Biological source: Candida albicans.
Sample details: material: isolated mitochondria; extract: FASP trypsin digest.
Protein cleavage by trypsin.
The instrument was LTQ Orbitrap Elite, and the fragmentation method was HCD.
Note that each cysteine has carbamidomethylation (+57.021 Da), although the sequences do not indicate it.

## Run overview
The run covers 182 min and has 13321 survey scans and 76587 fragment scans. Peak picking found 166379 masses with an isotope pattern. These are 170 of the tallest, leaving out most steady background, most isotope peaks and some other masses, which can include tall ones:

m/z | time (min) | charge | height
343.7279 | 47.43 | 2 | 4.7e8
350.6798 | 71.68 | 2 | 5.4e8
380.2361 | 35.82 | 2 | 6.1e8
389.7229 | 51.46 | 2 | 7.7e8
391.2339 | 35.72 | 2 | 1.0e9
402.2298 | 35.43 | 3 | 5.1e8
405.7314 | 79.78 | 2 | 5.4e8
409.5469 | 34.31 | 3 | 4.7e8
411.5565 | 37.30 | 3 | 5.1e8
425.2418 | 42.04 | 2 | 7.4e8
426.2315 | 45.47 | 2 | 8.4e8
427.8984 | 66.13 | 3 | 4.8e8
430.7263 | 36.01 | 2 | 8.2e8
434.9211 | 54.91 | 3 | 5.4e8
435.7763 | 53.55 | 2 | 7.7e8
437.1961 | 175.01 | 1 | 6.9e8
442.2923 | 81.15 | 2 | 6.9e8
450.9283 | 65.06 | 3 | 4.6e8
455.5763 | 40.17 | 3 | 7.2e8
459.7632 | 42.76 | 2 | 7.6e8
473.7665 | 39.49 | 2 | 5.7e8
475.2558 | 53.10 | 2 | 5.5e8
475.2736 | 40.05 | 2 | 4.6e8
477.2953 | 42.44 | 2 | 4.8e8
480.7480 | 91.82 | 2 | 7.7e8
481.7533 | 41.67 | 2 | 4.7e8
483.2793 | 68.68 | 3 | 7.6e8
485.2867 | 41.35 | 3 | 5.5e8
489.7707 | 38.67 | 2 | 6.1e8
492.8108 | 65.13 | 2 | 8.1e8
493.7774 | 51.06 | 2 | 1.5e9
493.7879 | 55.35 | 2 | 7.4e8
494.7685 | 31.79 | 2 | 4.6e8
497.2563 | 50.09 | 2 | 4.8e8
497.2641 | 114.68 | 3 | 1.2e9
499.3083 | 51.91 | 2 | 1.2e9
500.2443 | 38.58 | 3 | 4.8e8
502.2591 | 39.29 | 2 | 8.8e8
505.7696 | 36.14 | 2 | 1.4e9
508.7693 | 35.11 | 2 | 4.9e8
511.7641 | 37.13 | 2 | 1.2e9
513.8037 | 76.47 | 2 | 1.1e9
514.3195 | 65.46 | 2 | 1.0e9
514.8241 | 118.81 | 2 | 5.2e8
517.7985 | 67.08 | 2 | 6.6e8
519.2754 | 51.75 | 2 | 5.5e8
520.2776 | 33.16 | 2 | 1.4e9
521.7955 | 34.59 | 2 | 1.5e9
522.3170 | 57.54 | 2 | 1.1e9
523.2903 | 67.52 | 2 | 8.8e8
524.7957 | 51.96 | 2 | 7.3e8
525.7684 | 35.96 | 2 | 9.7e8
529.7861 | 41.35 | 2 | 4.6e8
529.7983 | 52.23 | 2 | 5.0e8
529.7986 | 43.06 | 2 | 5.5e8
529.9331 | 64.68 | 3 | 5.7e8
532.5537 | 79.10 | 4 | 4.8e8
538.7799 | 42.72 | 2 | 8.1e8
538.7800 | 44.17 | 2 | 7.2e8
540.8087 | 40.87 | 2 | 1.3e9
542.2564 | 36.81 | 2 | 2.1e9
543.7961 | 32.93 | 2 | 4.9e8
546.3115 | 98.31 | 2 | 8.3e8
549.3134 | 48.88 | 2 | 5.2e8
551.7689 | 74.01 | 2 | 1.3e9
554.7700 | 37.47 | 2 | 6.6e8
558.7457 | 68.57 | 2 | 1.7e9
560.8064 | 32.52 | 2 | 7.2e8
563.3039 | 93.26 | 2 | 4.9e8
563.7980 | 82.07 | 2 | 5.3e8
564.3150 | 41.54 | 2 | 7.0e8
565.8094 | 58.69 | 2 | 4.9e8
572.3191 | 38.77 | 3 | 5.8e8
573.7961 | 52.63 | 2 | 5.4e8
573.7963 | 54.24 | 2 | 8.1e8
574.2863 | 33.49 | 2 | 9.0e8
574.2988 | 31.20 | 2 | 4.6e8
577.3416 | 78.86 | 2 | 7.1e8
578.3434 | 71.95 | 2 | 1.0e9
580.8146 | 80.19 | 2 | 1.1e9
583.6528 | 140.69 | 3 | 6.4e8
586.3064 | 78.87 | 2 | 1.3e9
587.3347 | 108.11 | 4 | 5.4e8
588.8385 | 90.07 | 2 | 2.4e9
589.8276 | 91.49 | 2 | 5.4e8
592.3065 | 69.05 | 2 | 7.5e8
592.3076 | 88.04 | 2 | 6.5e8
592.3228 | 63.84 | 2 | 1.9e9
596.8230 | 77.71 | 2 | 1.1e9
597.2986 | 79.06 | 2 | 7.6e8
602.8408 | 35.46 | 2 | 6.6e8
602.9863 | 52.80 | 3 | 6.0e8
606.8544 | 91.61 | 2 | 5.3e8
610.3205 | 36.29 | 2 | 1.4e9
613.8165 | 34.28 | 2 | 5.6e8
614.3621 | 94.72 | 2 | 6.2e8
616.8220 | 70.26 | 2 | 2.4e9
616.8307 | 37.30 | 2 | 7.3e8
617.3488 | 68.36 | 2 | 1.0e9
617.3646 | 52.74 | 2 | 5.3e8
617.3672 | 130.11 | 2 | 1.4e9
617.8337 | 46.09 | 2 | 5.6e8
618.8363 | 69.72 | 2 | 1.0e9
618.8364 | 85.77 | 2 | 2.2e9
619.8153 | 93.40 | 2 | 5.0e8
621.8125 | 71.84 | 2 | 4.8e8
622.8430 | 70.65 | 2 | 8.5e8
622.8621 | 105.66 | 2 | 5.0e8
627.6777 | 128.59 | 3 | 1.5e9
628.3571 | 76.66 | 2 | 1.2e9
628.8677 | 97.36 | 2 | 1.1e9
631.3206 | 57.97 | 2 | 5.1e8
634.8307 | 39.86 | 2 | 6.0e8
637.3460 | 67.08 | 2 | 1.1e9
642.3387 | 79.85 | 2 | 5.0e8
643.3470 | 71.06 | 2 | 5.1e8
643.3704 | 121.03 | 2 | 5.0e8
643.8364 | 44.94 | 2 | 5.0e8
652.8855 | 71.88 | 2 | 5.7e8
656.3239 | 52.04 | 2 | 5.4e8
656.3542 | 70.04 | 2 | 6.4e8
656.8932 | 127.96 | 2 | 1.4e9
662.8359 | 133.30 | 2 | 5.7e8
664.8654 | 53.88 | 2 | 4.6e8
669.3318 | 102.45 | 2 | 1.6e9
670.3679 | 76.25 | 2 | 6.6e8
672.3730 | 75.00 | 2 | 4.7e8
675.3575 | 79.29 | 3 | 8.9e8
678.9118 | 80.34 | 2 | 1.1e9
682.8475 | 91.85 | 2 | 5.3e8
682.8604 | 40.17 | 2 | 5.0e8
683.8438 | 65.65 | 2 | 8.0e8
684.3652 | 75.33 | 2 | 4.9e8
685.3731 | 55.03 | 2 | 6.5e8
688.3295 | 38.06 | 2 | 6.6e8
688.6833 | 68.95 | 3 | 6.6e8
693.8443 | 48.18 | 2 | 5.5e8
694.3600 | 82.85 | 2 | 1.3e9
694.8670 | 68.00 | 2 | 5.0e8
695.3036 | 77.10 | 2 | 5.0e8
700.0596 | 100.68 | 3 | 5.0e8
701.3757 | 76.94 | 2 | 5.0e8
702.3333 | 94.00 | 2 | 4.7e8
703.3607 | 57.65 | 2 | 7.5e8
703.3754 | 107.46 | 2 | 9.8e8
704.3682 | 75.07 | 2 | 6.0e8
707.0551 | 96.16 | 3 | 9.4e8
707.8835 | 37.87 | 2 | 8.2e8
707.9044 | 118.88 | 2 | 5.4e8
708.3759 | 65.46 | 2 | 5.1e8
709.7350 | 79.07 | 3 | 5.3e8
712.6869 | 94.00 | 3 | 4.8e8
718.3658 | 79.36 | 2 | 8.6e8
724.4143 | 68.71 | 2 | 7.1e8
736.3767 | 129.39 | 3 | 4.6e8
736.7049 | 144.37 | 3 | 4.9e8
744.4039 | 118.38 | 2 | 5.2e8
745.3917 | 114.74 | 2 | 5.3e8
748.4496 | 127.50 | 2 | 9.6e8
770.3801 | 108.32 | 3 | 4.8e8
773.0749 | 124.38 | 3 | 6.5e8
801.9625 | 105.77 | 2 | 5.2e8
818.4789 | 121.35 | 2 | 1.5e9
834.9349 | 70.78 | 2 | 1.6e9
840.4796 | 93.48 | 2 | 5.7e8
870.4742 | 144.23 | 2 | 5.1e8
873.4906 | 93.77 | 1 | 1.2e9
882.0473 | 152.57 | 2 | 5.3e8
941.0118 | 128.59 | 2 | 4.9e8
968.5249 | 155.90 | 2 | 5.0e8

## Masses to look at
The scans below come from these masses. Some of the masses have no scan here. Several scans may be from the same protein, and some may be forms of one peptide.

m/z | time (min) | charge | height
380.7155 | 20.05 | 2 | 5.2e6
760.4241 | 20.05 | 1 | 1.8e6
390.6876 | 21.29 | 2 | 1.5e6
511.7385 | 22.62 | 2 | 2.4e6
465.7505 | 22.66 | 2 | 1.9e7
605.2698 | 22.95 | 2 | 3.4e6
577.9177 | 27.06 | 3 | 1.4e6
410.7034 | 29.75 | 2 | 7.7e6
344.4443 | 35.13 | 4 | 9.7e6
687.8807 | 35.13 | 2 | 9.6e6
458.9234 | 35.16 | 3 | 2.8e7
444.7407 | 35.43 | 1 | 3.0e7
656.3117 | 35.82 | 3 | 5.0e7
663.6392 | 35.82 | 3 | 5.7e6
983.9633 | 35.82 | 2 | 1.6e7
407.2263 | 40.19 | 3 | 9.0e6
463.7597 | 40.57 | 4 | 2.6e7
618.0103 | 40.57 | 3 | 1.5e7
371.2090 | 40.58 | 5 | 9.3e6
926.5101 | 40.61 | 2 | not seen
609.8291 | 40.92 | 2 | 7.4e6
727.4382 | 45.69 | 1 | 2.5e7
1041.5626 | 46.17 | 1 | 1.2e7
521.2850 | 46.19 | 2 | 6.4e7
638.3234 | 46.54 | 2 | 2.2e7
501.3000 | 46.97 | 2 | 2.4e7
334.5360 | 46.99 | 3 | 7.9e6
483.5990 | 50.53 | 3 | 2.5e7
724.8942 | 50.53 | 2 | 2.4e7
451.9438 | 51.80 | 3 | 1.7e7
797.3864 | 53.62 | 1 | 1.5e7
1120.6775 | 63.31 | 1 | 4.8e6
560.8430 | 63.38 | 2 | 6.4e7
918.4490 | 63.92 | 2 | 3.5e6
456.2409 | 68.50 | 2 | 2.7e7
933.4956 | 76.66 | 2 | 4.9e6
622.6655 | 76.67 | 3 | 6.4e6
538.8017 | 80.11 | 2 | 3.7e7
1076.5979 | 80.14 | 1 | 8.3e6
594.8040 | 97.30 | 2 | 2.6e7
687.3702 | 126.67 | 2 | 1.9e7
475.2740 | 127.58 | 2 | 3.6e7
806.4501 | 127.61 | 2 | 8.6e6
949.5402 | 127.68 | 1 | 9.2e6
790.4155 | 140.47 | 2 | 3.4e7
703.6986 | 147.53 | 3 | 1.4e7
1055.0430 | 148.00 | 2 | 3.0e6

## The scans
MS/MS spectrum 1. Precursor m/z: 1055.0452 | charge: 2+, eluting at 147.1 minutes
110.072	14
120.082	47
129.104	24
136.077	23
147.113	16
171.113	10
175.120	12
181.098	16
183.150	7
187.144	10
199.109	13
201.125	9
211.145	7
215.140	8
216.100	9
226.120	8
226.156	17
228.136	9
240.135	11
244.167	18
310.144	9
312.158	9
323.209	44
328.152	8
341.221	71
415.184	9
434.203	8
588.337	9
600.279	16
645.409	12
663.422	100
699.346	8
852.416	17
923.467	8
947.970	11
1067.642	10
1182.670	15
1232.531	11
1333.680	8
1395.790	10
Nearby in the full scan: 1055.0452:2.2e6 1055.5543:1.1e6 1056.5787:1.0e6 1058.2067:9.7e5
Call: LTPTESFFNFFDPPKPPK (prob. 90%)
From: Nucleosome assembly protein 1 (NAP1, Q5AAI8)
Peak labels: 663.422 [y_6], 341.221 [y_3], 120.082 [imm(F)], 323.209 [y_3-H2O], 129.104 [y_1-H2O], 244.167 [y_2], 226.156 [y_2-H2O], 181.098 [internal TP-H2O], 147.113 [y_1], 199.109 [internal TP], 947.970 [y_16^2], 171.113 [internal TP-CO], 187.144 [a_2], 415.184 [internal PTES], 215.140 [b_2], 328.152 [internal PTE]

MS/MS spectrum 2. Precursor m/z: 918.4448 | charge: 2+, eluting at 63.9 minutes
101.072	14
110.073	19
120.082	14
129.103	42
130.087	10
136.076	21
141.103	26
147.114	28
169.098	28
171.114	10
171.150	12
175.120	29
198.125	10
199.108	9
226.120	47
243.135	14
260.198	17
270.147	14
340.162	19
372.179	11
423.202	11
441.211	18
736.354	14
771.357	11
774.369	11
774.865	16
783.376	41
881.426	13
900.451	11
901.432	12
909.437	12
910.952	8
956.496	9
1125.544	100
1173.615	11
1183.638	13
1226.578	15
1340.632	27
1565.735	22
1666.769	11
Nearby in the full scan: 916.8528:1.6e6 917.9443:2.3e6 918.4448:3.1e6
Call: APTPQNTPASVTNSYMR as its M+1 isotope (prob. 90%)
From: Nucleosome assembly protein 1 (NAP1, Q5AAI8)
Peak labels: 1125.544 [y_10], 226.120 [internal PQ], 783.376 [y_14^2], 175.120 [y_1], 169.098 [b_2], 1340.632 [y_12], 141.103 [a_2], 1565.735 [y_14], 136.076 [imm(Y)], 340.162 [internal PQN], 441.211 [internal TPQN], 774.865 [y_14-NH3^2], 1226.578 [y_11], 101.072 [imm(Q)], 270.147 [b_3], 909.437 [p-NH3^2], 771.357 [y_6], 774.369 [y_14-H2O^2], 198.125 [internal PQ-CO], 171.114 [internal PT-CO], 199.108 [internal PT]

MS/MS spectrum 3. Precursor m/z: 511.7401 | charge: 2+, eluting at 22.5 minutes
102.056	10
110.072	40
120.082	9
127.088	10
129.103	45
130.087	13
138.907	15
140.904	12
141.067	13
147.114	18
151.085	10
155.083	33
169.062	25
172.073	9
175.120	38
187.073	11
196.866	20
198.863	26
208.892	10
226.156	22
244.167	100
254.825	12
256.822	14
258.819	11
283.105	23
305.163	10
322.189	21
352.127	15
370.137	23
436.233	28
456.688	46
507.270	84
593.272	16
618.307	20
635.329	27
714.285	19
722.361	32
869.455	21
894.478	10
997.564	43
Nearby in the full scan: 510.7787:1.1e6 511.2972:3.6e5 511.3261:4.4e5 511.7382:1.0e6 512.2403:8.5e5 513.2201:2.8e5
Call: EGNSQANFR (prob. 99%)
From: Uncharacterized protein (CAALFM_C104600CA, A0A1D8PDC7)
Peak labels: 507.270 [y_4], 175.120 [y_1], 722.361 [y_6], 436.233 [y_3], 635.329 [y_5], 169.062 [b_2-H2O], 283.105 [b_3-H2O], 370.137 [b_4-H2O], 322.189 [y_2], 618.307 [y_5-NH3], 187.073 [b_2], 102.056 [a_1], 305.163 [y_2-NH3], 120.082 [imm(F)]

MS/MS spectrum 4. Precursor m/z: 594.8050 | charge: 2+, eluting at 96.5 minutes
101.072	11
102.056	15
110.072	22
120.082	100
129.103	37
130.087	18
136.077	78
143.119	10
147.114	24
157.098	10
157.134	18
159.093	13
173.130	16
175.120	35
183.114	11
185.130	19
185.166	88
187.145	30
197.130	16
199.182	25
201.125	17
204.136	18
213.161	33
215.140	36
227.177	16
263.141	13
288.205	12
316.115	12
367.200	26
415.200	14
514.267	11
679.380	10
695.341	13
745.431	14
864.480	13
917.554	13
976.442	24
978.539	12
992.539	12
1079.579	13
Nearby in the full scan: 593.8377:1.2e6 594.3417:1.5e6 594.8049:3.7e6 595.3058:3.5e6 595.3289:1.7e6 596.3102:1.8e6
Call: VIAEDFFYGK (prob. 99%)
From: Uncharacterized protein (CAALFM_C104600CA, A0A1D8PDC7)
Peak labels: 120.082 [imm(F)], 185.166 [a_2], 136.077 [imm(Y)], 129.103 [y_1-H2O], 213.161 [b_2], 367.200 [y_3], 147.114 [y_1], 976.442 [y_8], 185.130 [internal IA], 157.134 [internal IA-CO], 130.087 [y_1-NH3], 204.136 [y_2], 102.056 [imm(E)], 316.115 [internal AED], 514.267 [y_4]

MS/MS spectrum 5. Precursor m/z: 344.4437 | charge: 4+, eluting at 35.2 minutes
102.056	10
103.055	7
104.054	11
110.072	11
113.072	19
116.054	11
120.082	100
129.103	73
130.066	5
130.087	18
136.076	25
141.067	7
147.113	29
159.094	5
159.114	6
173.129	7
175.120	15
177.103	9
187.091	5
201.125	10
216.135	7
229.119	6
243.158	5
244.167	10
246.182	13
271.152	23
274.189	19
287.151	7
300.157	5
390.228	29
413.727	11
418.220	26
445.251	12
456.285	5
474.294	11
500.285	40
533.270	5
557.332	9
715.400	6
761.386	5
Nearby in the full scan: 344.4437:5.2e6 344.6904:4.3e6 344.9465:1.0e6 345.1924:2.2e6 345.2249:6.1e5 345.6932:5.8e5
Call: RNFIESKPEVR (prob. 99%)
From: a variant or close relative of Uncharacterized protein (CAALFM_C104600CA, A0A1D8PDC7)
Peak labels: 120.082 [imm(F)], 500.285 [y_4], 390.228 [a_3], 418.220 [b_3], 271.152 [b_2], 274.189 [y_2], 175.120 [y_1], 413.727 [y_7-H2O^2], 201.125 [internal EV-CO], 102.056 [imm(E)], 216.135 [internal SK], 229.119 [internal EV], 243.158 [a_2]

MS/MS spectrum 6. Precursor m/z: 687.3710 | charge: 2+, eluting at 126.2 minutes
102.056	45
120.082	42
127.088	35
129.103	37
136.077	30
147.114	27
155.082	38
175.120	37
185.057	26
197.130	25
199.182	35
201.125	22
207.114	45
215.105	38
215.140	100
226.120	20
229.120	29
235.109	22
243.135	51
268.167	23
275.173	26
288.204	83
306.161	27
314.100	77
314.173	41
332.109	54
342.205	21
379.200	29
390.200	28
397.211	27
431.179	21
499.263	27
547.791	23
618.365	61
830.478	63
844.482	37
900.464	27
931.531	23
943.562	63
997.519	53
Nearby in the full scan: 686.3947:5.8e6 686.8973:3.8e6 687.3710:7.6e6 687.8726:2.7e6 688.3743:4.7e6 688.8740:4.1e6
Call: DSEVLSNLIDIR (prob. 90%)
From: Nucleosome assembly protein 1 (NAP1, Q5AAI8)
Peak labels: 288.204 [y_2], 314.100 [b_3-H2O], 943.562 [y_8], 830.478 [y_7], 332.109 [b_3], 102.056 [imm(E)], 175.120 [y_1], 185.057 [b_2-H2O], 342.205 [internal EVL], 431.179 [b_4]

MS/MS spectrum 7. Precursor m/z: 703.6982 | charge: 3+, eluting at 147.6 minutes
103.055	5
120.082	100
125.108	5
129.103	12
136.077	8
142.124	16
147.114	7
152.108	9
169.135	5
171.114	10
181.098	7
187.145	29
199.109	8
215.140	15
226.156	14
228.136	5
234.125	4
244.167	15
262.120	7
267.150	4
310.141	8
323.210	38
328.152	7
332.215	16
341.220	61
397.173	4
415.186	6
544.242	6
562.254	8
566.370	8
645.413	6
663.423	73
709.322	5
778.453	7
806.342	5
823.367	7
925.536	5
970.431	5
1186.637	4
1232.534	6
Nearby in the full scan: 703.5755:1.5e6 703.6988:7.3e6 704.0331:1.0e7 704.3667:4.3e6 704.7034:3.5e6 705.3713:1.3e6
Same neutral mass as scan 1, at another charge and at about the same time. Shared peaks include scan 1's b_2, y_1, y_2, y_3 and y_6.
Call: LTPTESFFNFFDPPKPPK (prob. 90%)
From: Nucleosome assembly protein 1 (NAP1, Q5AAI8)
Peak labels: 120.082 [imm(F)], 663.423 [y_6], 341.220 [y_3], 323.210 [y_3-H2O], 187.145 [a_2], 332.215 [y_6^2], 244.167 [y_2], 215.140 [b_2], 226.156 [y_2-H2O], 129.103 [y_1-H2O], 171.114 [y_3^2], 199.109 [internal TP], 562.254 [internal PTESF], 310.141 [internal DPP], 566.370 [y_5], 181.098 [internal TP-H2O], 262.120 [internal FN], 778.453 [y_7], 328.152 [internal PTE], 147.114 [y_1], 415.186 [internal PTES], 709.322 [internal PTESFF], 1186.637 [y_10], 234.125 [internal FN-CO]

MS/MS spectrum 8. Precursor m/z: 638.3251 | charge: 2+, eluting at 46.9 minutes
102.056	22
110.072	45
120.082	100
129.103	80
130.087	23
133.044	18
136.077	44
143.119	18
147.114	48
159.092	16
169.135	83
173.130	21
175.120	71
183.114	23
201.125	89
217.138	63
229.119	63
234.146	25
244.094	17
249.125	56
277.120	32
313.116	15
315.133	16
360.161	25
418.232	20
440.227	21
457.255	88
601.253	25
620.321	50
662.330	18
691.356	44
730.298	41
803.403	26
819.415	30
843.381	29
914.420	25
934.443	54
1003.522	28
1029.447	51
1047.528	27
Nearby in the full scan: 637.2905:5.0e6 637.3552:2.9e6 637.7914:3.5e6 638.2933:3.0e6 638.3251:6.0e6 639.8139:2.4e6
Call: EVIDQAYPGQR (prob. 99%)
From: Uncharacterized protein (CAALFM_C104600CA, A0A1D8PDC7)
Peak labels: 201.125 [a_2], 457.255 [y_4], 175.120 [y_1], 229.119 [b_2], 934.443 [y_8], 620.321 [y_5], 691.356 [y_6], 136.077 [imm(Y)], 819.415 [y_7], 1047.528 [y_9], 102.056 [a_1], 440.227 [y_4-NH3], 315.133 [internal DQA]
Likely interfering peptide: LMDALEECHR, charge 2, m/z 637.29; its peaks: 360.161 [b_3], 601.253 [y_4], 730.298 [y_5], 843.381 [y_6], 914.420 [y_7], 1029.447 [y_8]

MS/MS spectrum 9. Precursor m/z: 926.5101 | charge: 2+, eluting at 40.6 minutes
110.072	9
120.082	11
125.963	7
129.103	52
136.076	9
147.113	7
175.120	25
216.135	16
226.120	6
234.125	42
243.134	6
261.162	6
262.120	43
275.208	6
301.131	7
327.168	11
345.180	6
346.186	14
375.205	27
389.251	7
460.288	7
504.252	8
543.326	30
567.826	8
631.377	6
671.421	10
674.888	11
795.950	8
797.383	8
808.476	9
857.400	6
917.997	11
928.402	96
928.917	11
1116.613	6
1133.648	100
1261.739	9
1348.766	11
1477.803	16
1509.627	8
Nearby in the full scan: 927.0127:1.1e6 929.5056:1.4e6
Call: NFIESKPEVHKPTVAR (prob. 99%)
From: Uncharacterized protein (CAALFM_C104600CA, A0A1D8PDC7)
Peak labels: 1133.648 [y_10], 262.120 [b_2], 234.125 [a_2], 543.326 [y_5], 375.205 [b_3], 175.120 [y_1], 216.135 [internal SK], 1477.803 [y_13], 917.997 [p-NH3^2], 1348.766 [y_12], 674.888 [y_12^2], 120.082 [imm(F)], 327.168 [internal ESK-H2O], 671.421 [y_6], 808.476 [y_7], 110.072 [imm(H)], 1261.739 [y_11], 504.252 [b_4], 795.950 [y_14^2], 345.180 [internal ESK], 261.162 [internal FI], 1116.613 [y_10-NH3], 631.377 [y_11^2], 243.134 [internal IE]

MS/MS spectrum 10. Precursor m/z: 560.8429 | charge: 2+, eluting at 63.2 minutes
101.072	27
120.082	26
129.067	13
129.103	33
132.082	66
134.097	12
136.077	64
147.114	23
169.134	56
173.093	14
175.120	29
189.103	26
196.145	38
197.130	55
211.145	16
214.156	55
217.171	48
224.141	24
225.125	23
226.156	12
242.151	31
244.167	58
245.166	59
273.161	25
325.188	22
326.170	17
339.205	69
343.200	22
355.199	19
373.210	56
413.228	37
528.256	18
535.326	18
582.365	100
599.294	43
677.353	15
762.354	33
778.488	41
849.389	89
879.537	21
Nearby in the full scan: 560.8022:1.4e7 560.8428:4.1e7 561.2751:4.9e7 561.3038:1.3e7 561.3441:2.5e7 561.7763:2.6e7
Call: QLTPVPLQPK (prob. 99%)
From: Uncharacterized protein (CAALFM_C104600CA, A0A1D8PDC7)
Peak labels: 582.365 [y_5], 339.205 [internal PLQ], 244.167 [y_2], 214.156 [a_2], 778.488 [y_7], 129.103 [y_1-H2O], 242.151 [b_2], 101.072 [a_1], 224.141 [b_2-H2O], 147.114 [y_1], 225.125 [b_2-NH3], 325.188 [b_3-H2O], 343.200 [b_3], 879.537 [y_8], 355.199 [y_3-NH3], 535.326 [internal PVPLQ], 326.170 [b_3-NH3], 226.156 [y_2-H2O]

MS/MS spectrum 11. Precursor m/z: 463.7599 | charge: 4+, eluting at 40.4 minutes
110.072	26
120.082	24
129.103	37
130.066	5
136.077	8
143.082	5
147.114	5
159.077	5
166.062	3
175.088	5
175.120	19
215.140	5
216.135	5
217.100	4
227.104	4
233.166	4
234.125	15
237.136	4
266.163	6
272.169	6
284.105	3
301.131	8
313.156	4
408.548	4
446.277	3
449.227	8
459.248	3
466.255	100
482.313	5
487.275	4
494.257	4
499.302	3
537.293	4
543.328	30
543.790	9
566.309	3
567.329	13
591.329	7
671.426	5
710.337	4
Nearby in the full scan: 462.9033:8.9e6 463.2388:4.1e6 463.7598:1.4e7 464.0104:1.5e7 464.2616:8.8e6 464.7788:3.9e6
Same neutral mass as scan 9, in a different charge state and at about the same time. Shared peaks include that scan's y_1, y_5 and y_6.
Call: NFIESKPEVHKPTVAR (prob. 90%)
From: Uncharacterized protein (CAALFM_C104600CA, A0A1D8PDC7)
Peak labels: 543.328 [y_5], 110.072 [imm(H)], 120.082 [imm(F)], 175.120 [y_1], 234.125 [a_2], 567.329 [y_10^2], 591.329 [internal PEVHK], 272.169 [y_5^2], 671.426 [y_6], 446.277 [y_4]

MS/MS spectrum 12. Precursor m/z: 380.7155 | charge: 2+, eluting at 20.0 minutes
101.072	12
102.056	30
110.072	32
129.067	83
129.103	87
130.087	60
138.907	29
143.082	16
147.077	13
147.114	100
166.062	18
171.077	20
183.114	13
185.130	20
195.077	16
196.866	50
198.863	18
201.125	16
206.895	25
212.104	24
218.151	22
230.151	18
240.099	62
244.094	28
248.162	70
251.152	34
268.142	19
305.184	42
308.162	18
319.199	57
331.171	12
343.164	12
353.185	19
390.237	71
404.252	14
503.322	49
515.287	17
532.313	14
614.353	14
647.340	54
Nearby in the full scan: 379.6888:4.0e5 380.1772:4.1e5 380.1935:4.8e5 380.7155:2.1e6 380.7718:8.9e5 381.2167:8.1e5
Call: IDQVSAK (prob. 99%)
From: Uncharacterized protein (CAALFM_C104600CA, A0A1D8PDC7)
Peak labels: 147.114 [y_1], 129.103 [y_1-H2O], 130.087 [y_1-NH3], 647.340 [y_6], 305.184 [y_3], 218.151 [y_2], 515.287 [y_5-NH3], 201.125 [a_2], 404.252 [y_4], 532.313 [y_5], 101.072 [imm(Q)], 343.164 [internal DQV]

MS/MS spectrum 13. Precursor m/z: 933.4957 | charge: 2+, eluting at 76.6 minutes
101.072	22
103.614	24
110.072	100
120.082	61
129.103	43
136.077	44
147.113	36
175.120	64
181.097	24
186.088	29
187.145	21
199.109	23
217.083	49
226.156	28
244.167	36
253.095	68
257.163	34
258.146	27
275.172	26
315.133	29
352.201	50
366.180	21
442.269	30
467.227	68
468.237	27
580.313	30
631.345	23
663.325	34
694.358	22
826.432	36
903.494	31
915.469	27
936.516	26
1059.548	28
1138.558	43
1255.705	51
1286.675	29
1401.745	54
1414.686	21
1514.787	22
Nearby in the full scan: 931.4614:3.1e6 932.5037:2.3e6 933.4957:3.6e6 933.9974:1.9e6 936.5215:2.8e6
Call: TLHDININSNLNLEQK (prob. 99%)
From: a variant or close relative of Uncharacterized protein (CAALFM_C104600CA, A0A1D8PDC7)
Peak labels: 110.072 [imm(H)], 467.227 [b_4], 352.201 [b_3], 129.103 [y_1-H2O], 147.113 [y_1], 826.432 [y_14^2], 257.163 [y_2-H2O], 580.313 [b_5], 1286.675 [y_11], 1059.548 [y_9], 258.146 [y_2-NH3], 275.172 [y_2], 631.345 [y_5], 694.358 [b_6], 101.072 [imm(Q)], 1514.787 [y_13], 187.145 [a_2], 366.180 [internal LHD]

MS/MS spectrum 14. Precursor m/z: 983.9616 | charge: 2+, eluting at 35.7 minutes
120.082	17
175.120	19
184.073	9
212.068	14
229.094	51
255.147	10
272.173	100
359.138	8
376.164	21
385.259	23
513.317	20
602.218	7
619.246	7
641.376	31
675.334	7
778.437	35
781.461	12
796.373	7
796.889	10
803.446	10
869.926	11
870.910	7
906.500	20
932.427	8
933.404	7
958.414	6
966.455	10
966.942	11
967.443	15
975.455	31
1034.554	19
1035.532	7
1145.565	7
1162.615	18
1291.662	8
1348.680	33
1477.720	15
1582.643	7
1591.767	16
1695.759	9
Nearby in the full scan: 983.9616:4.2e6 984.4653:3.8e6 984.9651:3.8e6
Call: NNFNEGEQQQHQQIPR (prob. 99%)
From: Uncharacterized protein (CAALFM_C104600CA, A0A1D8PDC7)
Peak labels: 272.173 [y_2], 229.094 [b_2], 778.437 [y_6], 1348.680 [y_11], 641.376 [y_5], 975.455 [p-NH3^2], 385.259 [y_3], 376.164 [b_3], 513.317 [y_4], 906.500 [y_7], 1034.554 [y_8], 175.120 [y_1], 1162.615 [y_9], 120.082 [imm(F)], 1591.767 [y_13], 1477.720 [y_12], 212.068 [b_2-NH3], 869.926 [y_14^2], 255.147 [y_2-NH3], 1695.759 [b_14], 359.138 [b_3-NH3], 1291.662 [y_10], 619.246 [b_5], 602.218 [b_5-NH3]

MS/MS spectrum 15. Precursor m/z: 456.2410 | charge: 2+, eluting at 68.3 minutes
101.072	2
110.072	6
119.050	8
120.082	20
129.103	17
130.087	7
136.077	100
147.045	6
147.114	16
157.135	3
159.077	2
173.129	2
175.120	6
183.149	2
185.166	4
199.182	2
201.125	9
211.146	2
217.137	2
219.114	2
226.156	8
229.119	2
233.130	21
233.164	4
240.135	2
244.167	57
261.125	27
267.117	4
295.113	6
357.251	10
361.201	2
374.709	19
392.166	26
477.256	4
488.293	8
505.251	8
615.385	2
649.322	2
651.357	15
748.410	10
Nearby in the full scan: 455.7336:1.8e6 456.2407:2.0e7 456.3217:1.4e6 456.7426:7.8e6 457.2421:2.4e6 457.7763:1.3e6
Call: YPYMLPK (prob. 99%)
From: Uncharacterized protein (CAALFM_C104600CA, A0A1D8PDC7)
Peak labels: 136.077 [imm(Y)], 244.167 [y_2], 261.125 [b_2], 392.166 [internal PYM], 233.130 [a_2], 374.709 [y_6^2], 129.103 [y_1-H2O], 147.114 [y_1], 651.357 [y_5], 357.251 [y_3], 748.410 [y_6], 226.156 [y_2-H2O], 488.293 [y_4], 505.251 [internal PYML], 130.087 [y_1-NH3], 295.113 [internal YM], 267.117 [internal YM-CO], 211.146 [internal LP], 183.149 [internal LP-CO]

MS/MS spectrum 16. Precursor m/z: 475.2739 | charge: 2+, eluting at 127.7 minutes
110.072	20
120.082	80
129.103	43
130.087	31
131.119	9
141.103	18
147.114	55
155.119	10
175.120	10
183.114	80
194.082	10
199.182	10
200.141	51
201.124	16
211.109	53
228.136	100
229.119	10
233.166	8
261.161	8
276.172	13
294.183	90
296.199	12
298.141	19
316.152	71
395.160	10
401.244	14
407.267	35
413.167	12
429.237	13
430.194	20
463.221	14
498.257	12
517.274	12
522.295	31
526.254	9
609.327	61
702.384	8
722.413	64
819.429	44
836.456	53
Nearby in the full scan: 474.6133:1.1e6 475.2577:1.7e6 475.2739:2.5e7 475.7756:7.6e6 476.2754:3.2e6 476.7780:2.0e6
Call: LNLSDLFK (prob. 99%)
From: Uncharacterized protein (CAALFM_C104600CA, A0A1D8PDC7)
Peak labels: 228.136 [b_2], 294.183 [y_2], 120.082 [imm(F)], 183.114 [internal LS-H2O], 316.152 [internal LSD], 722.413 [y_6], 609.327 [y_5], 147.114 [y_1], 836.456 [y_7], 211.109 [b_2-NH3], 200.141 [a_2], 819.429 [y_7-NH3], 129.103 [y_1-H2O], 407.267 [y_3], 130.087 [y_1-NH3], 522.295 [y_4], 430.194 [internal NLSD], 298.141 [internal LSD-H2O], 201.124 [internal LS], 463.221 [internal SDLF], 429.237 [internal LSDL], 276.172 [y_2-H2O], 229.119 [internal DL], 526.254 [b_5-NH3], 233.166 [internal LF-CO], 261.161 [internal LF]

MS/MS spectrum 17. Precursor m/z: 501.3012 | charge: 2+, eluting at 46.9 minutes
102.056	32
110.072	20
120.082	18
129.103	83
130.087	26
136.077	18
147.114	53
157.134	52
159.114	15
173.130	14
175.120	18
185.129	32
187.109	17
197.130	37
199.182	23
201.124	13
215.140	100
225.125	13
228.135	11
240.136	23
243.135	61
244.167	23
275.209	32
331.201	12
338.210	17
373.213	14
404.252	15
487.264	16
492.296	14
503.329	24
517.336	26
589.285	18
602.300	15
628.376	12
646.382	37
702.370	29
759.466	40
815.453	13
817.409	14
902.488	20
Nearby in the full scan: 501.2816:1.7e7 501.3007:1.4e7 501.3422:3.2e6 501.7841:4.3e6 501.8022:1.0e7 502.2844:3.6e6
Call: ELLELEKK (prob. 99%)
From: Nucleosome assembly protein 1 (NAP1, Q5AAI8)
Peak labels: 215.140 [a_2], 129.103 [y_1-H2O], 243.135 [b_2], 147.114 [y_1], 759.466 [y_6], 646.382 [y_5], 102.056 [a_1], 275.209 [y_2], 130.087 [y_1-NH3], 517.336 [y_4], 338.210 [b_3-H2O], 404.252 [y_3], 492.296 [p-H2O^2], 225.125 [b_2-H2O]
Likely interfering peptide: VSIIEESPK, charge 2, m/z 501.28; its peaks: 187.109 [b_2], 244.167 [y_2], 331.201 [y_3], 589.285 [y_5], 702.370 [y_6], 815.453 [y_7], 902.488 [y_8]

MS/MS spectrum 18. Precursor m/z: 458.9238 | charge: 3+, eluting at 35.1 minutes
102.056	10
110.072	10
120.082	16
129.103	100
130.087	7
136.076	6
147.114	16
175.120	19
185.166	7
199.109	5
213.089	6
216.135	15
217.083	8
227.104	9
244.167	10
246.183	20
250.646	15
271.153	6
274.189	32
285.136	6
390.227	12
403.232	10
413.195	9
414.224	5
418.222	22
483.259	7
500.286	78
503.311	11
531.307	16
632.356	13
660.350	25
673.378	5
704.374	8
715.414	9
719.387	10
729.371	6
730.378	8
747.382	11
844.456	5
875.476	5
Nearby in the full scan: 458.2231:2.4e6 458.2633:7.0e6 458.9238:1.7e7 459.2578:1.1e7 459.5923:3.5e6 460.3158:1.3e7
Same neutral mass as scan 5, in a different charge state and at about the same time. Shared peaks include scan 5's b_2, b_3, y_1, y_2 and y_4.
Call: RNFIESKPEVR (prob. 99%)
From: a variant or close relative of Uncharacterized protein (CAALFM_C104600CA, A0A1D8PDC7)
Peak labels: 500.286 [y_4], 274.189 [y_2], 660.350 [b_5], 418.222 [b_3], 175.120 [y_1], 531.307 [b_4], 120.082 [imm(F)], 250.646 [y_4^2], 216.135 [internal SK], 632.356 [a_5], 390.227 [a_3], 503.311 [a_4], 747.382 [b_6], 719.387 [a_6], 102.056 [imm(E)], 403.232 [y_3], 715.414 [y_6], 227.104 [internal PE], 217.083 [internal ES], 483.259 [y_4-NH3], 271.153 [b_2], 729.371 [b_6-H2O], 875.476 [b_7], 844.456 [y_7], 199.109 [internal PE-CO]

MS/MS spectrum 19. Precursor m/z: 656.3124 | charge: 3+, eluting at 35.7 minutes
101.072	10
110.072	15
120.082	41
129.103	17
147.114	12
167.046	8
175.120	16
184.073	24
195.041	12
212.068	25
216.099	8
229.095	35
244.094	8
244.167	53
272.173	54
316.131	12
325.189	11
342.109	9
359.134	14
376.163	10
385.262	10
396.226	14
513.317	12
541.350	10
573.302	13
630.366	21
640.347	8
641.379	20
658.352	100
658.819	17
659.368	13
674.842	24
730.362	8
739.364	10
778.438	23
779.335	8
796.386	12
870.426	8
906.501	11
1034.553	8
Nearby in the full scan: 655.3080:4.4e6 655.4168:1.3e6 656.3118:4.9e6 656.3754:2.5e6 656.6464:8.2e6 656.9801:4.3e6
Same neutral mass as scan 14, at another charge and at about the same time. The peaks in common include that scan's y_1, y_2, y_3, y_4, y_5, y_6, y_7 and y_8.
Call: NNFNEGEQQQHQQIPR (prob. 99%)
From: Uncharacterized protein (CAALFM_C104600CA, A0A1D8PDC7)
Peak labels: 272.173 [y_2], 120.082 [imm(F)], 229.095 [b_2], 212.068 [b_2-NH3], 674.842 [y_11^2], 778.438 [y_6], 641.379 [y_5], 175.120 [y_1], 110.072 [imm(H)], 359.134 [b_3-NH3], 573.302 [y_9-NH3^2], 513.317 [y_4], 796.386 [y_13^2], 906.501 [y_7], 385.262 [y_3], 101.072 [imm(Q)], 376.163 [b_3], 739.364 [y_12^2], 730.362 [y_12-H2O^2], 1034.553 [y_8], 244.094 [internal NE], 216.099 [internal NE-CO]

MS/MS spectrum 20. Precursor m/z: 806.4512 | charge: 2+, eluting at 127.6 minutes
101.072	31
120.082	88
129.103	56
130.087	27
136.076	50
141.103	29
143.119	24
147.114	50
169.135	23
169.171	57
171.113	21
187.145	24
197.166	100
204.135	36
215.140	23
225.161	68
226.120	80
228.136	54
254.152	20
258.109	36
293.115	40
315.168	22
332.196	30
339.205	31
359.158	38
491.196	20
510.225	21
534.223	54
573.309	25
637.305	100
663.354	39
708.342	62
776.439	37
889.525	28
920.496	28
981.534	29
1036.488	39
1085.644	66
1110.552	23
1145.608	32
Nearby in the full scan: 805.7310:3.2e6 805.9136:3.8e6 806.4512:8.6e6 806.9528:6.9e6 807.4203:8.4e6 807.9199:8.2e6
Call: GGLANNPVLLSMIQGK (prob. 99%)
From: Nucleosome assembly protein 1 (NAP1, Q5AAI8)
Peak labels: 1085.644 [y_10], 129.103 [y_1-H2O], 228.136 [b_3], 147.114 [y_1], 663.354 [y_6], 776.439 [y_7], 204.135 [y_2], 101.072 [imm(Q)], 332.196 [y_3], 889.525 [y_8], 130.087 [y_1-NH3], 315.168 [y_3-NH3]

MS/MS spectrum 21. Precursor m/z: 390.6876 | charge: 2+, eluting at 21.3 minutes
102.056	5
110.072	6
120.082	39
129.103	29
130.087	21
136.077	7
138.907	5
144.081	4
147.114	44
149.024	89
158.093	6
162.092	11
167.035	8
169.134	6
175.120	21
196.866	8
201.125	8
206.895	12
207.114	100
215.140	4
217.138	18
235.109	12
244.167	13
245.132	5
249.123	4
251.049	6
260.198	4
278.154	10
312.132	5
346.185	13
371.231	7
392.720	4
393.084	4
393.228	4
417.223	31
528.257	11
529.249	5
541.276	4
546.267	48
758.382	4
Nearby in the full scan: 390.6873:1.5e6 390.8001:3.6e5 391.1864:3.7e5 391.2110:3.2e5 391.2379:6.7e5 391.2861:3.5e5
Call: SFEAGNR (prob. 95%)
From: Uncharacterized protein (CAALFM_C104600CA, A0A1D8PDC7)
Peak labels: 207.114 [a_2], 546.267 [y_5], 120.082 [imm(F)], 417.223 [y_4], 175.120 [y_1], 346.185 [y_3], 235.109 [b_2], 528.257 [y_5-H2O], 158.093 [y_1-NH3], 102.056 [imm(E)]

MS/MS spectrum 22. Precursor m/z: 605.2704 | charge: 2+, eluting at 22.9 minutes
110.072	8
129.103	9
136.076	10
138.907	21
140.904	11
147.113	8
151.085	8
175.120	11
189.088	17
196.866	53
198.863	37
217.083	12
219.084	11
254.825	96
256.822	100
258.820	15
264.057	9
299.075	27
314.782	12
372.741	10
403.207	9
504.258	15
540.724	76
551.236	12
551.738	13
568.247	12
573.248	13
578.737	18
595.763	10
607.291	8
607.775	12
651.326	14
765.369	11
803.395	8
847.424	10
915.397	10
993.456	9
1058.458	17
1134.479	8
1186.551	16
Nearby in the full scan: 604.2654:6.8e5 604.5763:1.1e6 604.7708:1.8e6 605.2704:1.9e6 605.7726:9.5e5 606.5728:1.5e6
Call: SENNNFTNNR (prob. 90%)
From: Uncharacterized protein (CAALFM_C104600CA, A0A1D8PDC7)
Peak labels: 189.088 [a_2], 504.258 [y_4], 651.326 [y_5], 217.083 [b_2], 765.369 [y_6], 175.120 [y_1], 993.456 [y_8], 403.207 [y_3]

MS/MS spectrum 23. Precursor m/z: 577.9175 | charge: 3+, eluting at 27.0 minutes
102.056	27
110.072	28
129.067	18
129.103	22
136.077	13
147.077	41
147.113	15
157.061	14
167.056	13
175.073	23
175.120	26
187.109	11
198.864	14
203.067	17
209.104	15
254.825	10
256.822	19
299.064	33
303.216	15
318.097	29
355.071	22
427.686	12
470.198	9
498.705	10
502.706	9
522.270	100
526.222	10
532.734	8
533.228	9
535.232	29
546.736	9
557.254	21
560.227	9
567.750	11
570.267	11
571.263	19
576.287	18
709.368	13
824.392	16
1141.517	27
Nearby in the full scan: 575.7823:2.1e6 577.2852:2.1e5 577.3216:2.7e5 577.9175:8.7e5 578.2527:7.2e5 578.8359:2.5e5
Call: SSSDDVSTEDNYEKR (prob. 90%)
From: H/ACA ribonucleoprotein complex subunit 2 (NHP2, Q5A6M9)
Peak labels: 147.077 [a_2], 318.097 [internal SDD], 1141.517 [y_9], 102.056 [imm(E)], 175.120 [y_1], 175.073 [b_2], 571.263 [y_9^2], 824.392 [y_6], 303.216 [y_2], 157.061 [b_2-H2O], 709.368 [y_5], 136.077 [imm(Y)]

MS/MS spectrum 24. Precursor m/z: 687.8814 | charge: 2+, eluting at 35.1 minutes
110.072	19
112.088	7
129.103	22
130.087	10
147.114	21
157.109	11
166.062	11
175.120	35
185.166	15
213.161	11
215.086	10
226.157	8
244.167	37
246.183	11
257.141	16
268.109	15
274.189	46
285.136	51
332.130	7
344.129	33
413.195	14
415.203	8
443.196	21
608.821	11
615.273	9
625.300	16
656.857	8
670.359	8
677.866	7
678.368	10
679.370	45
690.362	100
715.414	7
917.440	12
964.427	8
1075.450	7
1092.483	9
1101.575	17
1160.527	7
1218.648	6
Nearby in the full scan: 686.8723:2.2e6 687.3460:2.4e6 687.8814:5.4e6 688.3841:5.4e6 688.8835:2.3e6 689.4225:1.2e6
Same neutral mass as scan 18, in a different charge state and at about the same time. Shared peaks include that scan's y_1, y_2 and y_6.
Call: RNFIESKPEVR (prob. 90%)
From: a variant or close relative of Uncharacterized protein (CAALFM_C104600CA, A0A1D8PDC7)
Peak labels: 274.189 [y_2], 679.370 [p-NH3^2], 175.120 [y_1], 1101.575 [b_9], 157.109 [y_1-H2O], 112.088 [imm(R-NH3)], 715.414 [y_6], 1218.648 [y_10]

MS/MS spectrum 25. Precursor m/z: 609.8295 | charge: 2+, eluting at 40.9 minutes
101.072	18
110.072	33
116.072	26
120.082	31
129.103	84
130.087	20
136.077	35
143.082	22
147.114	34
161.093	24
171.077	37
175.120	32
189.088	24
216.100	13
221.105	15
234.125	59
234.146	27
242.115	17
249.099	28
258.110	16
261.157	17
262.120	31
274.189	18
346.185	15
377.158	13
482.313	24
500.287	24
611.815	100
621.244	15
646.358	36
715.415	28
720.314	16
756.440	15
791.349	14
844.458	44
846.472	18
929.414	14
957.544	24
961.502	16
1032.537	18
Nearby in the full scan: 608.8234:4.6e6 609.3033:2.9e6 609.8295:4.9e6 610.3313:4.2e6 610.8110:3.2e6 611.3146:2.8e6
Compared with scan 5, this peptide measures about 156.10 Da lighter. Recurring here: scan 5's y_1, y_2 and y_4. Moved by the same mass: scan 5's b_3 to 262.120 (b_2 here).
Call: NFIESKPEVR (prob. 99%)
From: a variant or close relative of Uncharacterized protein (CAALFM_C104600CA, A0A1D8PDC7)
Peak labels: 234.125 [a_2], 844.458 [y_7], 175.120 [y_1], 262.120 [b_2], 120.082 [imm(F)], 715.415 [y_6], 500.287 [y_4], 957.544 [y_8], 274.189 [y_2]

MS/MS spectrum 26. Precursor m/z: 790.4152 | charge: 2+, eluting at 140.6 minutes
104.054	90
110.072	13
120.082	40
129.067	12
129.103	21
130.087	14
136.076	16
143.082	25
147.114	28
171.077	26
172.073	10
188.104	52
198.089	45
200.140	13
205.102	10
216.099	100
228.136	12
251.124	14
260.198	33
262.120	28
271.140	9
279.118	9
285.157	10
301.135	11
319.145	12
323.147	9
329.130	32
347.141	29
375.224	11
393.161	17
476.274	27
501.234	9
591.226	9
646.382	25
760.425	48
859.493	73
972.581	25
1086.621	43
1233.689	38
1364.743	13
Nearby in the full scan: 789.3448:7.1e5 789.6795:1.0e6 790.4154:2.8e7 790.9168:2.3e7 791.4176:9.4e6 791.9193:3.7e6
Call: NTMFNIVNGLTDIK (prob. 99%)
From: Uncharacterized protein (CAALFM_C104600CA, A0A1D8PDC7)
Peak labels: 216.099 [b_2], 104.054 [imm(M)], 859.493 [y_8], 188.104 [a_2], 760.425 [y_7], 198.089 [b_2-H2O], 1086.621 [y_10], 120.082 [imm(F)], 1233.689 [y_11], 260.198 [y_2], 329.130 [b_3-H2O], 347.141 [b_3], 147.114 [y_1], 262.120 [internal FN], 476.274 [y_4], 646.382 [y_6], 972.581 [y_9], 129.103 [y_1-H2O], 393.161 [internal MFN], 130.087 [y_1-NH3], 251.124 [internal MF-CO], 1364.743 [y_12], 200.140 [internal NI-CO], 228.136 [internal NI], 319.145 [a_3], 375.224 [y_3], 172.073 [internal NG], 285.157 [internal NGL], 279.118 [internal MF], 591.226 [b_5-NH3], 271.140 [internal VNG]

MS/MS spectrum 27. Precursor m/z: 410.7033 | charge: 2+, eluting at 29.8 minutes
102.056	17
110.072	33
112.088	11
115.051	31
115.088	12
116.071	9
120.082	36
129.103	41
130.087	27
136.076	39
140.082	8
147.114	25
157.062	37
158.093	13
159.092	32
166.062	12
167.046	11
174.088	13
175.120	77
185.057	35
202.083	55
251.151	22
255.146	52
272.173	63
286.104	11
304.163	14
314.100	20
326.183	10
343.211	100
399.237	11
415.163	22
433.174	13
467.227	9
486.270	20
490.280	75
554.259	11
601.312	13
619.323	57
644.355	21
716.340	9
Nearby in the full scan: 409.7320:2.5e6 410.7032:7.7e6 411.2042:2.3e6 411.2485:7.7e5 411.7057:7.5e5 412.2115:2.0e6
Call: SNEFAPR (prob. 99%)
From: Uncharacterized protein (CAALFM_C104600CA, A0A1D8PDC7)
Peak labels: 343.211 [y_3], 175.120 [y_1], 490.280 [y_4], 272.173 [y_2], 619.323 [y_5], 202.083 [b_2], 255.146 [y_2-NH3], 120.082 [imm(F)], 185.057 [b_2-NH3], 314.100 [b_3-NH3], 102.056 [imm(E)], 601.312 [y_5-H2O], 174.088 [a_2], 158.093 [y_1-NH3], 112.088 [imm(R-NH3)], 326.183 [y_3-NH3], 716.340 [y_6-NH3]

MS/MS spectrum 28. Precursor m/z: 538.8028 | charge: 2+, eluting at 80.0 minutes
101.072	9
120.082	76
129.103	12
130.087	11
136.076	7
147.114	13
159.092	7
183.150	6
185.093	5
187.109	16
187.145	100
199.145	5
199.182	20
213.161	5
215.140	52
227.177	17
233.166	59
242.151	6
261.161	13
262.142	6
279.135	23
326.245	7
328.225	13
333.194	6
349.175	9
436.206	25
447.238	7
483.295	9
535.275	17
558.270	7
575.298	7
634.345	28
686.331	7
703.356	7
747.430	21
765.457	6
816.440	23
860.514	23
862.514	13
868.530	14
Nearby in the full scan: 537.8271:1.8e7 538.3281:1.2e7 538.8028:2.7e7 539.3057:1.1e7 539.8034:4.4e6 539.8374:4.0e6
Call: FILQQNWK (prob. 99%)
From: Uncharacterized protein (CAALFM_C104600CA, A0A1D8PDC7)
Peak labels: 120.082 [imm(F)], 233.166 [a_2], 816.440 [y_6], 261.161 [b_2], 147.114 [y_1], 129.103 [y_1-H2O], 130.087 [y_1-NH3], 101.072 [imm(Q)], 483.295 [internal ILQQ], 558.270 [y_4-NH3], 447.238 [y_3], 686.331 [y_5-NH3], 703.356 [y_5], 159.092 [imm(W)], 575.298 [y_4], 333.194 [y_2]
Likely interfering peptide: TLLIVVSSDK, charge 2, m/z 537.83; its peaks: 215.140 [b_2], 262.142 [y_2], 328.225 [b_3], 349.175 [y_3], 436.206 [y_4], 535.275 [y_5], 634.345 [y_6], 747.430 [y_7], 860.514 [y_8]

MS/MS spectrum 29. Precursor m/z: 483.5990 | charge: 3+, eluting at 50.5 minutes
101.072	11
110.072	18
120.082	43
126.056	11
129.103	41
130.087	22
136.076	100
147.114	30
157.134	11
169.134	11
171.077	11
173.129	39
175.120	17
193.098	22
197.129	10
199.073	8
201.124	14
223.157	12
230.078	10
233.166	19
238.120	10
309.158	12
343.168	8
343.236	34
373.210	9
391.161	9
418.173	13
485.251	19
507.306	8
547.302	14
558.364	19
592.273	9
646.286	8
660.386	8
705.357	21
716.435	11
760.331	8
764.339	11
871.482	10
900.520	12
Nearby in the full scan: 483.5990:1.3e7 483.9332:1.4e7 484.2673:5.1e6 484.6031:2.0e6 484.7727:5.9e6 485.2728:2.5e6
Call: QSGYIDNLSKPVK (prob. 90%)
From: Nucleosome assembly protein 1 (NAP1, Q5AAI8)
Peak labels: 136.076 [imm(Y)], 129.103 [y_1-H2O], 343.236 [y_3], 147.114 [y_1], 130.087 [y_1-NH3], 558.364 [y_5], 418.173 [b_4-H2O], 900.520 [y_8], 101.072 [a_1], 507.306 [y_9^2], 760.331 [b_7-H2O], 199.073 [b_2-NH3], 646.286 [b_6-H2O]

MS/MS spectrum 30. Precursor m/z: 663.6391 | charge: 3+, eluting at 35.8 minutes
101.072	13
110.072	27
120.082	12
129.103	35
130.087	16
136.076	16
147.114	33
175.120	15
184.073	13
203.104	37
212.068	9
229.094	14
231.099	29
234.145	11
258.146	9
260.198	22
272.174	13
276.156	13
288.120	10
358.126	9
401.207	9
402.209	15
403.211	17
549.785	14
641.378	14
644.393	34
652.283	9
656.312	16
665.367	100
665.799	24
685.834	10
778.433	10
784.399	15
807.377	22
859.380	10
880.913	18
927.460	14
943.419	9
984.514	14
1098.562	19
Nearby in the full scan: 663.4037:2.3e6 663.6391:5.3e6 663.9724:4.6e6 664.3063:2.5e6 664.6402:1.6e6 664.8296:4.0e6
Call: NNFNEGEQQQHQQIPR and a sodium ion in place of a proton (+21.982 Da), position not fixed by the fragments (prob. 40%)
From: Uncharacterized protein (CAALFM_C104600CA, A0A1D8PDC7), if the peptide is right
Peak labels: 110.072 [imm(H)], 807.377 [y_13^2], 880.913 [y_14^2], 175.120 [y_1], 229.094 [b_2], 641.378 [y_5], 272.174 [y_2], 101.072 [imm(Q)], 120.082 [imm(F)], 859.380 [b_14^2], 685.834 [y_11^2], 778.433 [y_6], 212.068 [b_2-NH3]

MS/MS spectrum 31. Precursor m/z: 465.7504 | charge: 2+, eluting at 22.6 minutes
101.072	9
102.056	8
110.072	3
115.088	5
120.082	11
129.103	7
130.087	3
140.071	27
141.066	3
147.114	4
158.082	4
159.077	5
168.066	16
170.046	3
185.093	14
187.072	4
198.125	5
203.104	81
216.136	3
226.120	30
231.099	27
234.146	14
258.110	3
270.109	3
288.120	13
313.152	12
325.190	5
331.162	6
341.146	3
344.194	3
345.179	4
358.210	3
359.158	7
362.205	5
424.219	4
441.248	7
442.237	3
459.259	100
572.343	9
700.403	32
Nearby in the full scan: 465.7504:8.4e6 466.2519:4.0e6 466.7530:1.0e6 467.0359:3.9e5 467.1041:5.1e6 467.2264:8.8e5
Call: TEQPINTK (prob. 55%) / TEQIPNTK (prob. 40%)
The order of two neighbouring residues is in doubt.
From: Nucleosome assembly protein 1 (NAP1, Q5AAI8), if the peptide is right
Peak labels for the first candidate: 203.104 [a_2], 700.403 [y_6], 231.099 [b_2], 572.343 [y_5], 101.072 [imm(Q)], 102.056 [imm(E)], 129.103 [y_1-H2O], 359.158 [b_3], 331.162 [a_3], 325.190 [internal PIN], 362.205 [y_3], 345.179 [y_3-NH3], 147.114 [y_1], 344.194 [y_3-H2O], 341.146 [b_3-H2O], 130.087 [y_1-NH3]

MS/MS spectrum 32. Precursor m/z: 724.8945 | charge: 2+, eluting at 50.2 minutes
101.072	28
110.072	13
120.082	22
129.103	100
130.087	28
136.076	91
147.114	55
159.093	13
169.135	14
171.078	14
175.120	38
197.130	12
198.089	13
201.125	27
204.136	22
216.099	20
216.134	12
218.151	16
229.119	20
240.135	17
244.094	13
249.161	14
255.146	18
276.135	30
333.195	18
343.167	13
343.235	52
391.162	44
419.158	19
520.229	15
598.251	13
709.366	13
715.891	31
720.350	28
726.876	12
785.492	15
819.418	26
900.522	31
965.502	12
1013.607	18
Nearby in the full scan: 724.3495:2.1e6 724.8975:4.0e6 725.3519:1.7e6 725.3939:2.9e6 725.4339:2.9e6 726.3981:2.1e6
The same neutral mass as scan 29, at another charge and at about the same time. Recurring here: that scan's y_1, y_3 and y_8.
Call: QSGYIDNLSKPVK (prob. 99%)
From: Nucleosome assembly protein 1 (NAP1, Q5AAI8)
Peak labels: 129.103 [y_1-H2O], 136.076 [imm(Y)], 147.114 [y_1], 343.235 [y_3], 900.522 [y_8], 715.891 [p-H2O^2], 101.072 [a_1], 130.087 [y_1-NH3], 216.099 [b_2], 419.158 [b_4-NH3], 1013.607 [y_9], 785.492 [y_7], 198.089 [b_2-H2O]

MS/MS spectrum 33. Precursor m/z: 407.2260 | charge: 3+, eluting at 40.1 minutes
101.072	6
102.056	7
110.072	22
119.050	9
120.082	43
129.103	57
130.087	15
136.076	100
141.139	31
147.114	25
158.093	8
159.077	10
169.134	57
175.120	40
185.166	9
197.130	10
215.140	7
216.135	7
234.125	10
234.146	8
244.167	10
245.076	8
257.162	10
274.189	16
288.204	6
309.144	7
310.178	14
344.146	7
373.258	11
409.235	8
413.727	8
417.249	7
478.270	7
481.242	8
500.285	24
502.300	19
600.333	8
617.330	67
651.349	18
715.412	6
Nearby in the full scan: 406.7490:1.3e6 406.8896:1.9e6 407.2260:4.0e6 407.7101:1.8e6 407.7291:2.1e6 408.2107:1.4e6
Call: NFIESKPEVR as its M+1 isotope (prob. 65%) / KTINPMGGFVR (prob. 15%)
The evidence is split between these peptides.
From: a variant or close relative of Uncharacterized protein (CAALFM_C104600CA, A0A1D8PDC7), if the peptide is right
Peak labels for the first candidate: 120.082 [imm(F)], 175.120 [y_1], 500.285 [y_4], 274.189 [y_2], 234.125 [a_2], 257.162 [y_2-NH3], 413.727 [y_7-H2O^2], 158.093 [y_1-NH3], 102.056 [imm(E)], 715.412 [y_6]

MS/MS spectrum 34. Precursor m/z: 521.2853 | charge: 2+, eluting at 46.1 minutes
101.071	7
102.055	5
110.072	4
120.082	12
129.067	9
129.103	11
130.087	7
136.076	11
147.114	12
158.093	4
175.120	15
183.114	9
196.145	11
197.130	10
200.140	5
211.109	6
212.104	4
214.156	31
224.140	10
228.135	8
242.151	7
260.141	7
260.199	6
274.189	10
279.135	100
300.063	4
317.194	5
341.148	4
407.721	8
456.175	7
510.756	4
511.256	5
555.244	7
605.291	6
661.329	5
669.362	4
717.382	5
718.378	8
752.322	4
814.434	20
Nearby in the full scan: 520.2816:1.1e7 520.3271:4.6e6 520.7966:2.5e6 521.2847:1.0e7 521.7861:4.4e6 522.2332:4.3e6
Call: INPNEDVLK (prob. 99%)
From: Uncharacterized protein (CAALFM_C104600CA, A0A1D8PDC7)
Peak labels: 814.434 [y_7], 147.114 [y_1], 129.103 [y_1-H2O], 228.135 [b_2], 407.721 [y_7^2], 130.087 [y_1-NH3], 211.109 [b_2-NH3], 260.199 [y_2], 102.055 [imm(E)], 200.140 [a_2], 717.382 [y_6]

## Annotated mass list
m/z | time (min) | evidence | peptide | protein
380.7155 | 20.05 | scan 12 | IDQVSAK | Uncharacterized protein (A0A1D8PDC7)
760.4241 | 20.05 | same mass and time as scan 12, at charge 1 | IDQVSAK | Uncharacterized protein (A0A1D8PDC7)
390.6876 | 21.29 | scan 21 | SFEAGNR | Uncharacterized protein (A0A1D8PDC7)
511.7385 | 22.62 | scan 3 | EGNSQANFR | Uncharacterized protein (A0A1D8PDC7)
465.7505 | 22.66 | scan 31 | TEQPINTK (uncertain) | NAP1, if the peptide is right
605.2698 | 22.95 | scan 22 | SENNNFTNNR | Uncharacterized protein (A0A1D8PDC7)
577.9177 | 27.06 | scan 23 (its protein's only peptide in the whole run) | SSSDDVSTEDNYEKR | NHP2 (rests on one peptide)
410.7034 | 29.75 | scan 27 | SNEFAPR | Uncharacterized protein (A0A1D8PDC7)
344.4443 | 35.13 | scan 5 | RNFIESKPEVR | a variant or close relative of Uncharacterized protein (A0A1D8PDC7)
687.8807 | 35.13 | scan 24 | RNFIESKPEVR | a variant or close relative of Uncharacterized protein (A0A1D8PDC7)
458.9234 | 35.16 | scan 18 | RNFIESKPEVR | a variant or close relative of Uncharacterized protein (A0A1D8PDC7)
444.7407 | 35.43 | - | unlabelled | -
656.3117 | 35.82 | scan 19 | NNFNEGEQQQHQQIPR | Uncharacterized protein (A0A1D8PDC7)
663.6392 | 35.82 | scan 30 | NNFNEGEQQQHQQIPR plus a sodium ion in place of a proton (+21.982 Da), site not determined (only a guess) | Uncharacterized protein (A0A1D8PDC7), if the peptide is right
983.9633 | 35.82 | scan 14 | NNFNEGEQQQHQQIPR | Uncharacterized protein (A0A1D8PDC7)
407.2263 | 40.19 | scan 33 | NFIESKPEVR as its M+1 isotope (uncertain) | a variant or close relative of Uncharacterized protein (A0A1D8PDC7), if the peptide is right
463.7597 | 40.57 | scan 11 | NFIESKPEVHKPTVAR | Uncharacterized protein (A0A1D8PDC7)
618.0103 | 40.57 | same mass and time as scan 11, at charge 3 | NFIESKPEVHKPTVAR | Uncharacterized protein (A0A1D8PDC7)
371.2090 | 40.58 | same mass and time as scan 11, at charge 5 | NFIESKPEVHKPTVAR | Uncharacterized protein (A0A1D8PDC7)
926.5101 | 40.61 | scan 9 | NFIESKPEVHKPTVAR | Uncharacterized protein (A0A1D8PDC7)
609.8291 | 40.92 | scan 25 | NFIESKPEVR | a variant or close relative of Uncharacterized protein (A0A1D8PDC7)
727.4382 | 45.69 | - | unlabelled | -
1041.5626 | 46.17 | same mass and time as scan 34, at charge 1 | INPNEDVLK | Uncharacterized protein (A0A1D8PDC7)
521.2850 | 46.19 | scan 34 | INPNEDVLK | Uncharacterized protein (A0A1D8PDC7)
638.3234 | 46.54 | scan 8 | EVIDQAYPGQR | Uncharacterized protein (A0A1D8PDC7)
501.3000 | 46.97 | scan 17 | ELLELEKK | NAP1
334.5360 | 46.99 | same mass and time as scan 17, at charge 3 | ELLELEKK | NAP1
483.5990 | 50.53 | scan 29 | QSGYIDNLSKPVK | NAP1
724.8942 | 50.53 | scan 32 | QSGYIDNLSKPVK | NAP1
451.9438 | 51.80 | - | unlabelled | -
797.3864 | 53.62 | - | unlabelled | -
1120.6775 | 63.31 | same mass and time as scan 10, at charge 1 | QLTPVPLQPK | Uncharacterized protein (A0A1D8PDC7)
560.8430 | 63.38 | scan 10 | QLTPVPLQPK | Uncharacterized protein (A0A1D8PDC7)
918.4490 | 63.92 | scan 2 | APTPQNTPASVTNSYMR as its M+1 isotope | NAP1
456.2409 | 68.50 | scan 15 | YPYMLPK | Uncharacterized protein (A0A1D8PDC7)
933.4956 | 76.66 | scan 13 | TLHDININSNLNLEQK | a variant or close relative of Uncharacterized protein (A0A1D8PDC7)
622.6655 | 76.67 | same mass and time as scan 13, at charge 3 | TLHDININSNLNLEQK | a variant or close relative of Uncharacterized protein (A0A1D8PDC7)
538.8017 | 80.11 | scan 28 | FILQQNWK | Uncharacterized protein (A0A1D8PDC7)
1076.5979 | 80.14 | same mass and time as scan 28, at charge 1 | FILQQNWK | Uncharacterized protein (A0A1D8PDC7)
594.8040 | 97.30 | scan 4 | VIAEDFFYGK | Uncharacterized protein (A0A1D8PDC7)
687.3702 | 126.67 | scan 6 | DSEVLSNLIDIR | NAP1
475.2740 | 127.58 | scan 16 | LNLSDLFK | Uncharacterized protein (A0A1D8PDC7)
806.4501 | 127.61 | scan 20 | GGLANNPVLLSMIQGK | NAP1
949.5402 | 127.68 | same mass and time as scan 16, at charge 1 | LNLSDLFK | Uncharacterized protein (A0A1D8PDC7)
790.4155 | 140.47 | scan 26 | NTMFNIVNGLTDIK | Uncharacterized protein (A0A1D8PDC7)
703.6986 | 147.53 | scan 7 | LTPTESFFNFFDPPKPPK | NAP1
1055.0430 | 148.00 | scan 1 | LTPTESFFNFFDPPKPPK | NAP1

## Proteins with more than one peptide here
- Scans 1, 2, 6, 7, 17, 20, 29 and 32: 6 peptides of Nucleosome assembly protein 1 (NAP1, Q5AAI8). These scans cover residues 18-34, 59-74, 82-94, 117-124, 209-220 and 304-321 of its 435 residues. Scan 31 may belong here too.
- Scans 3, 4, 5, 8, 9, 10, 11, 12, 13, 14, 15, 16, 18, 19, 21, 22, 24, 25, 26, 27, 28 and 34: 18 peptides of Uncharacterized protein (CAALFM_C104600CA, A0A1D8PDC7) or of its close relatives. Scans 30 and 33 may belong here too.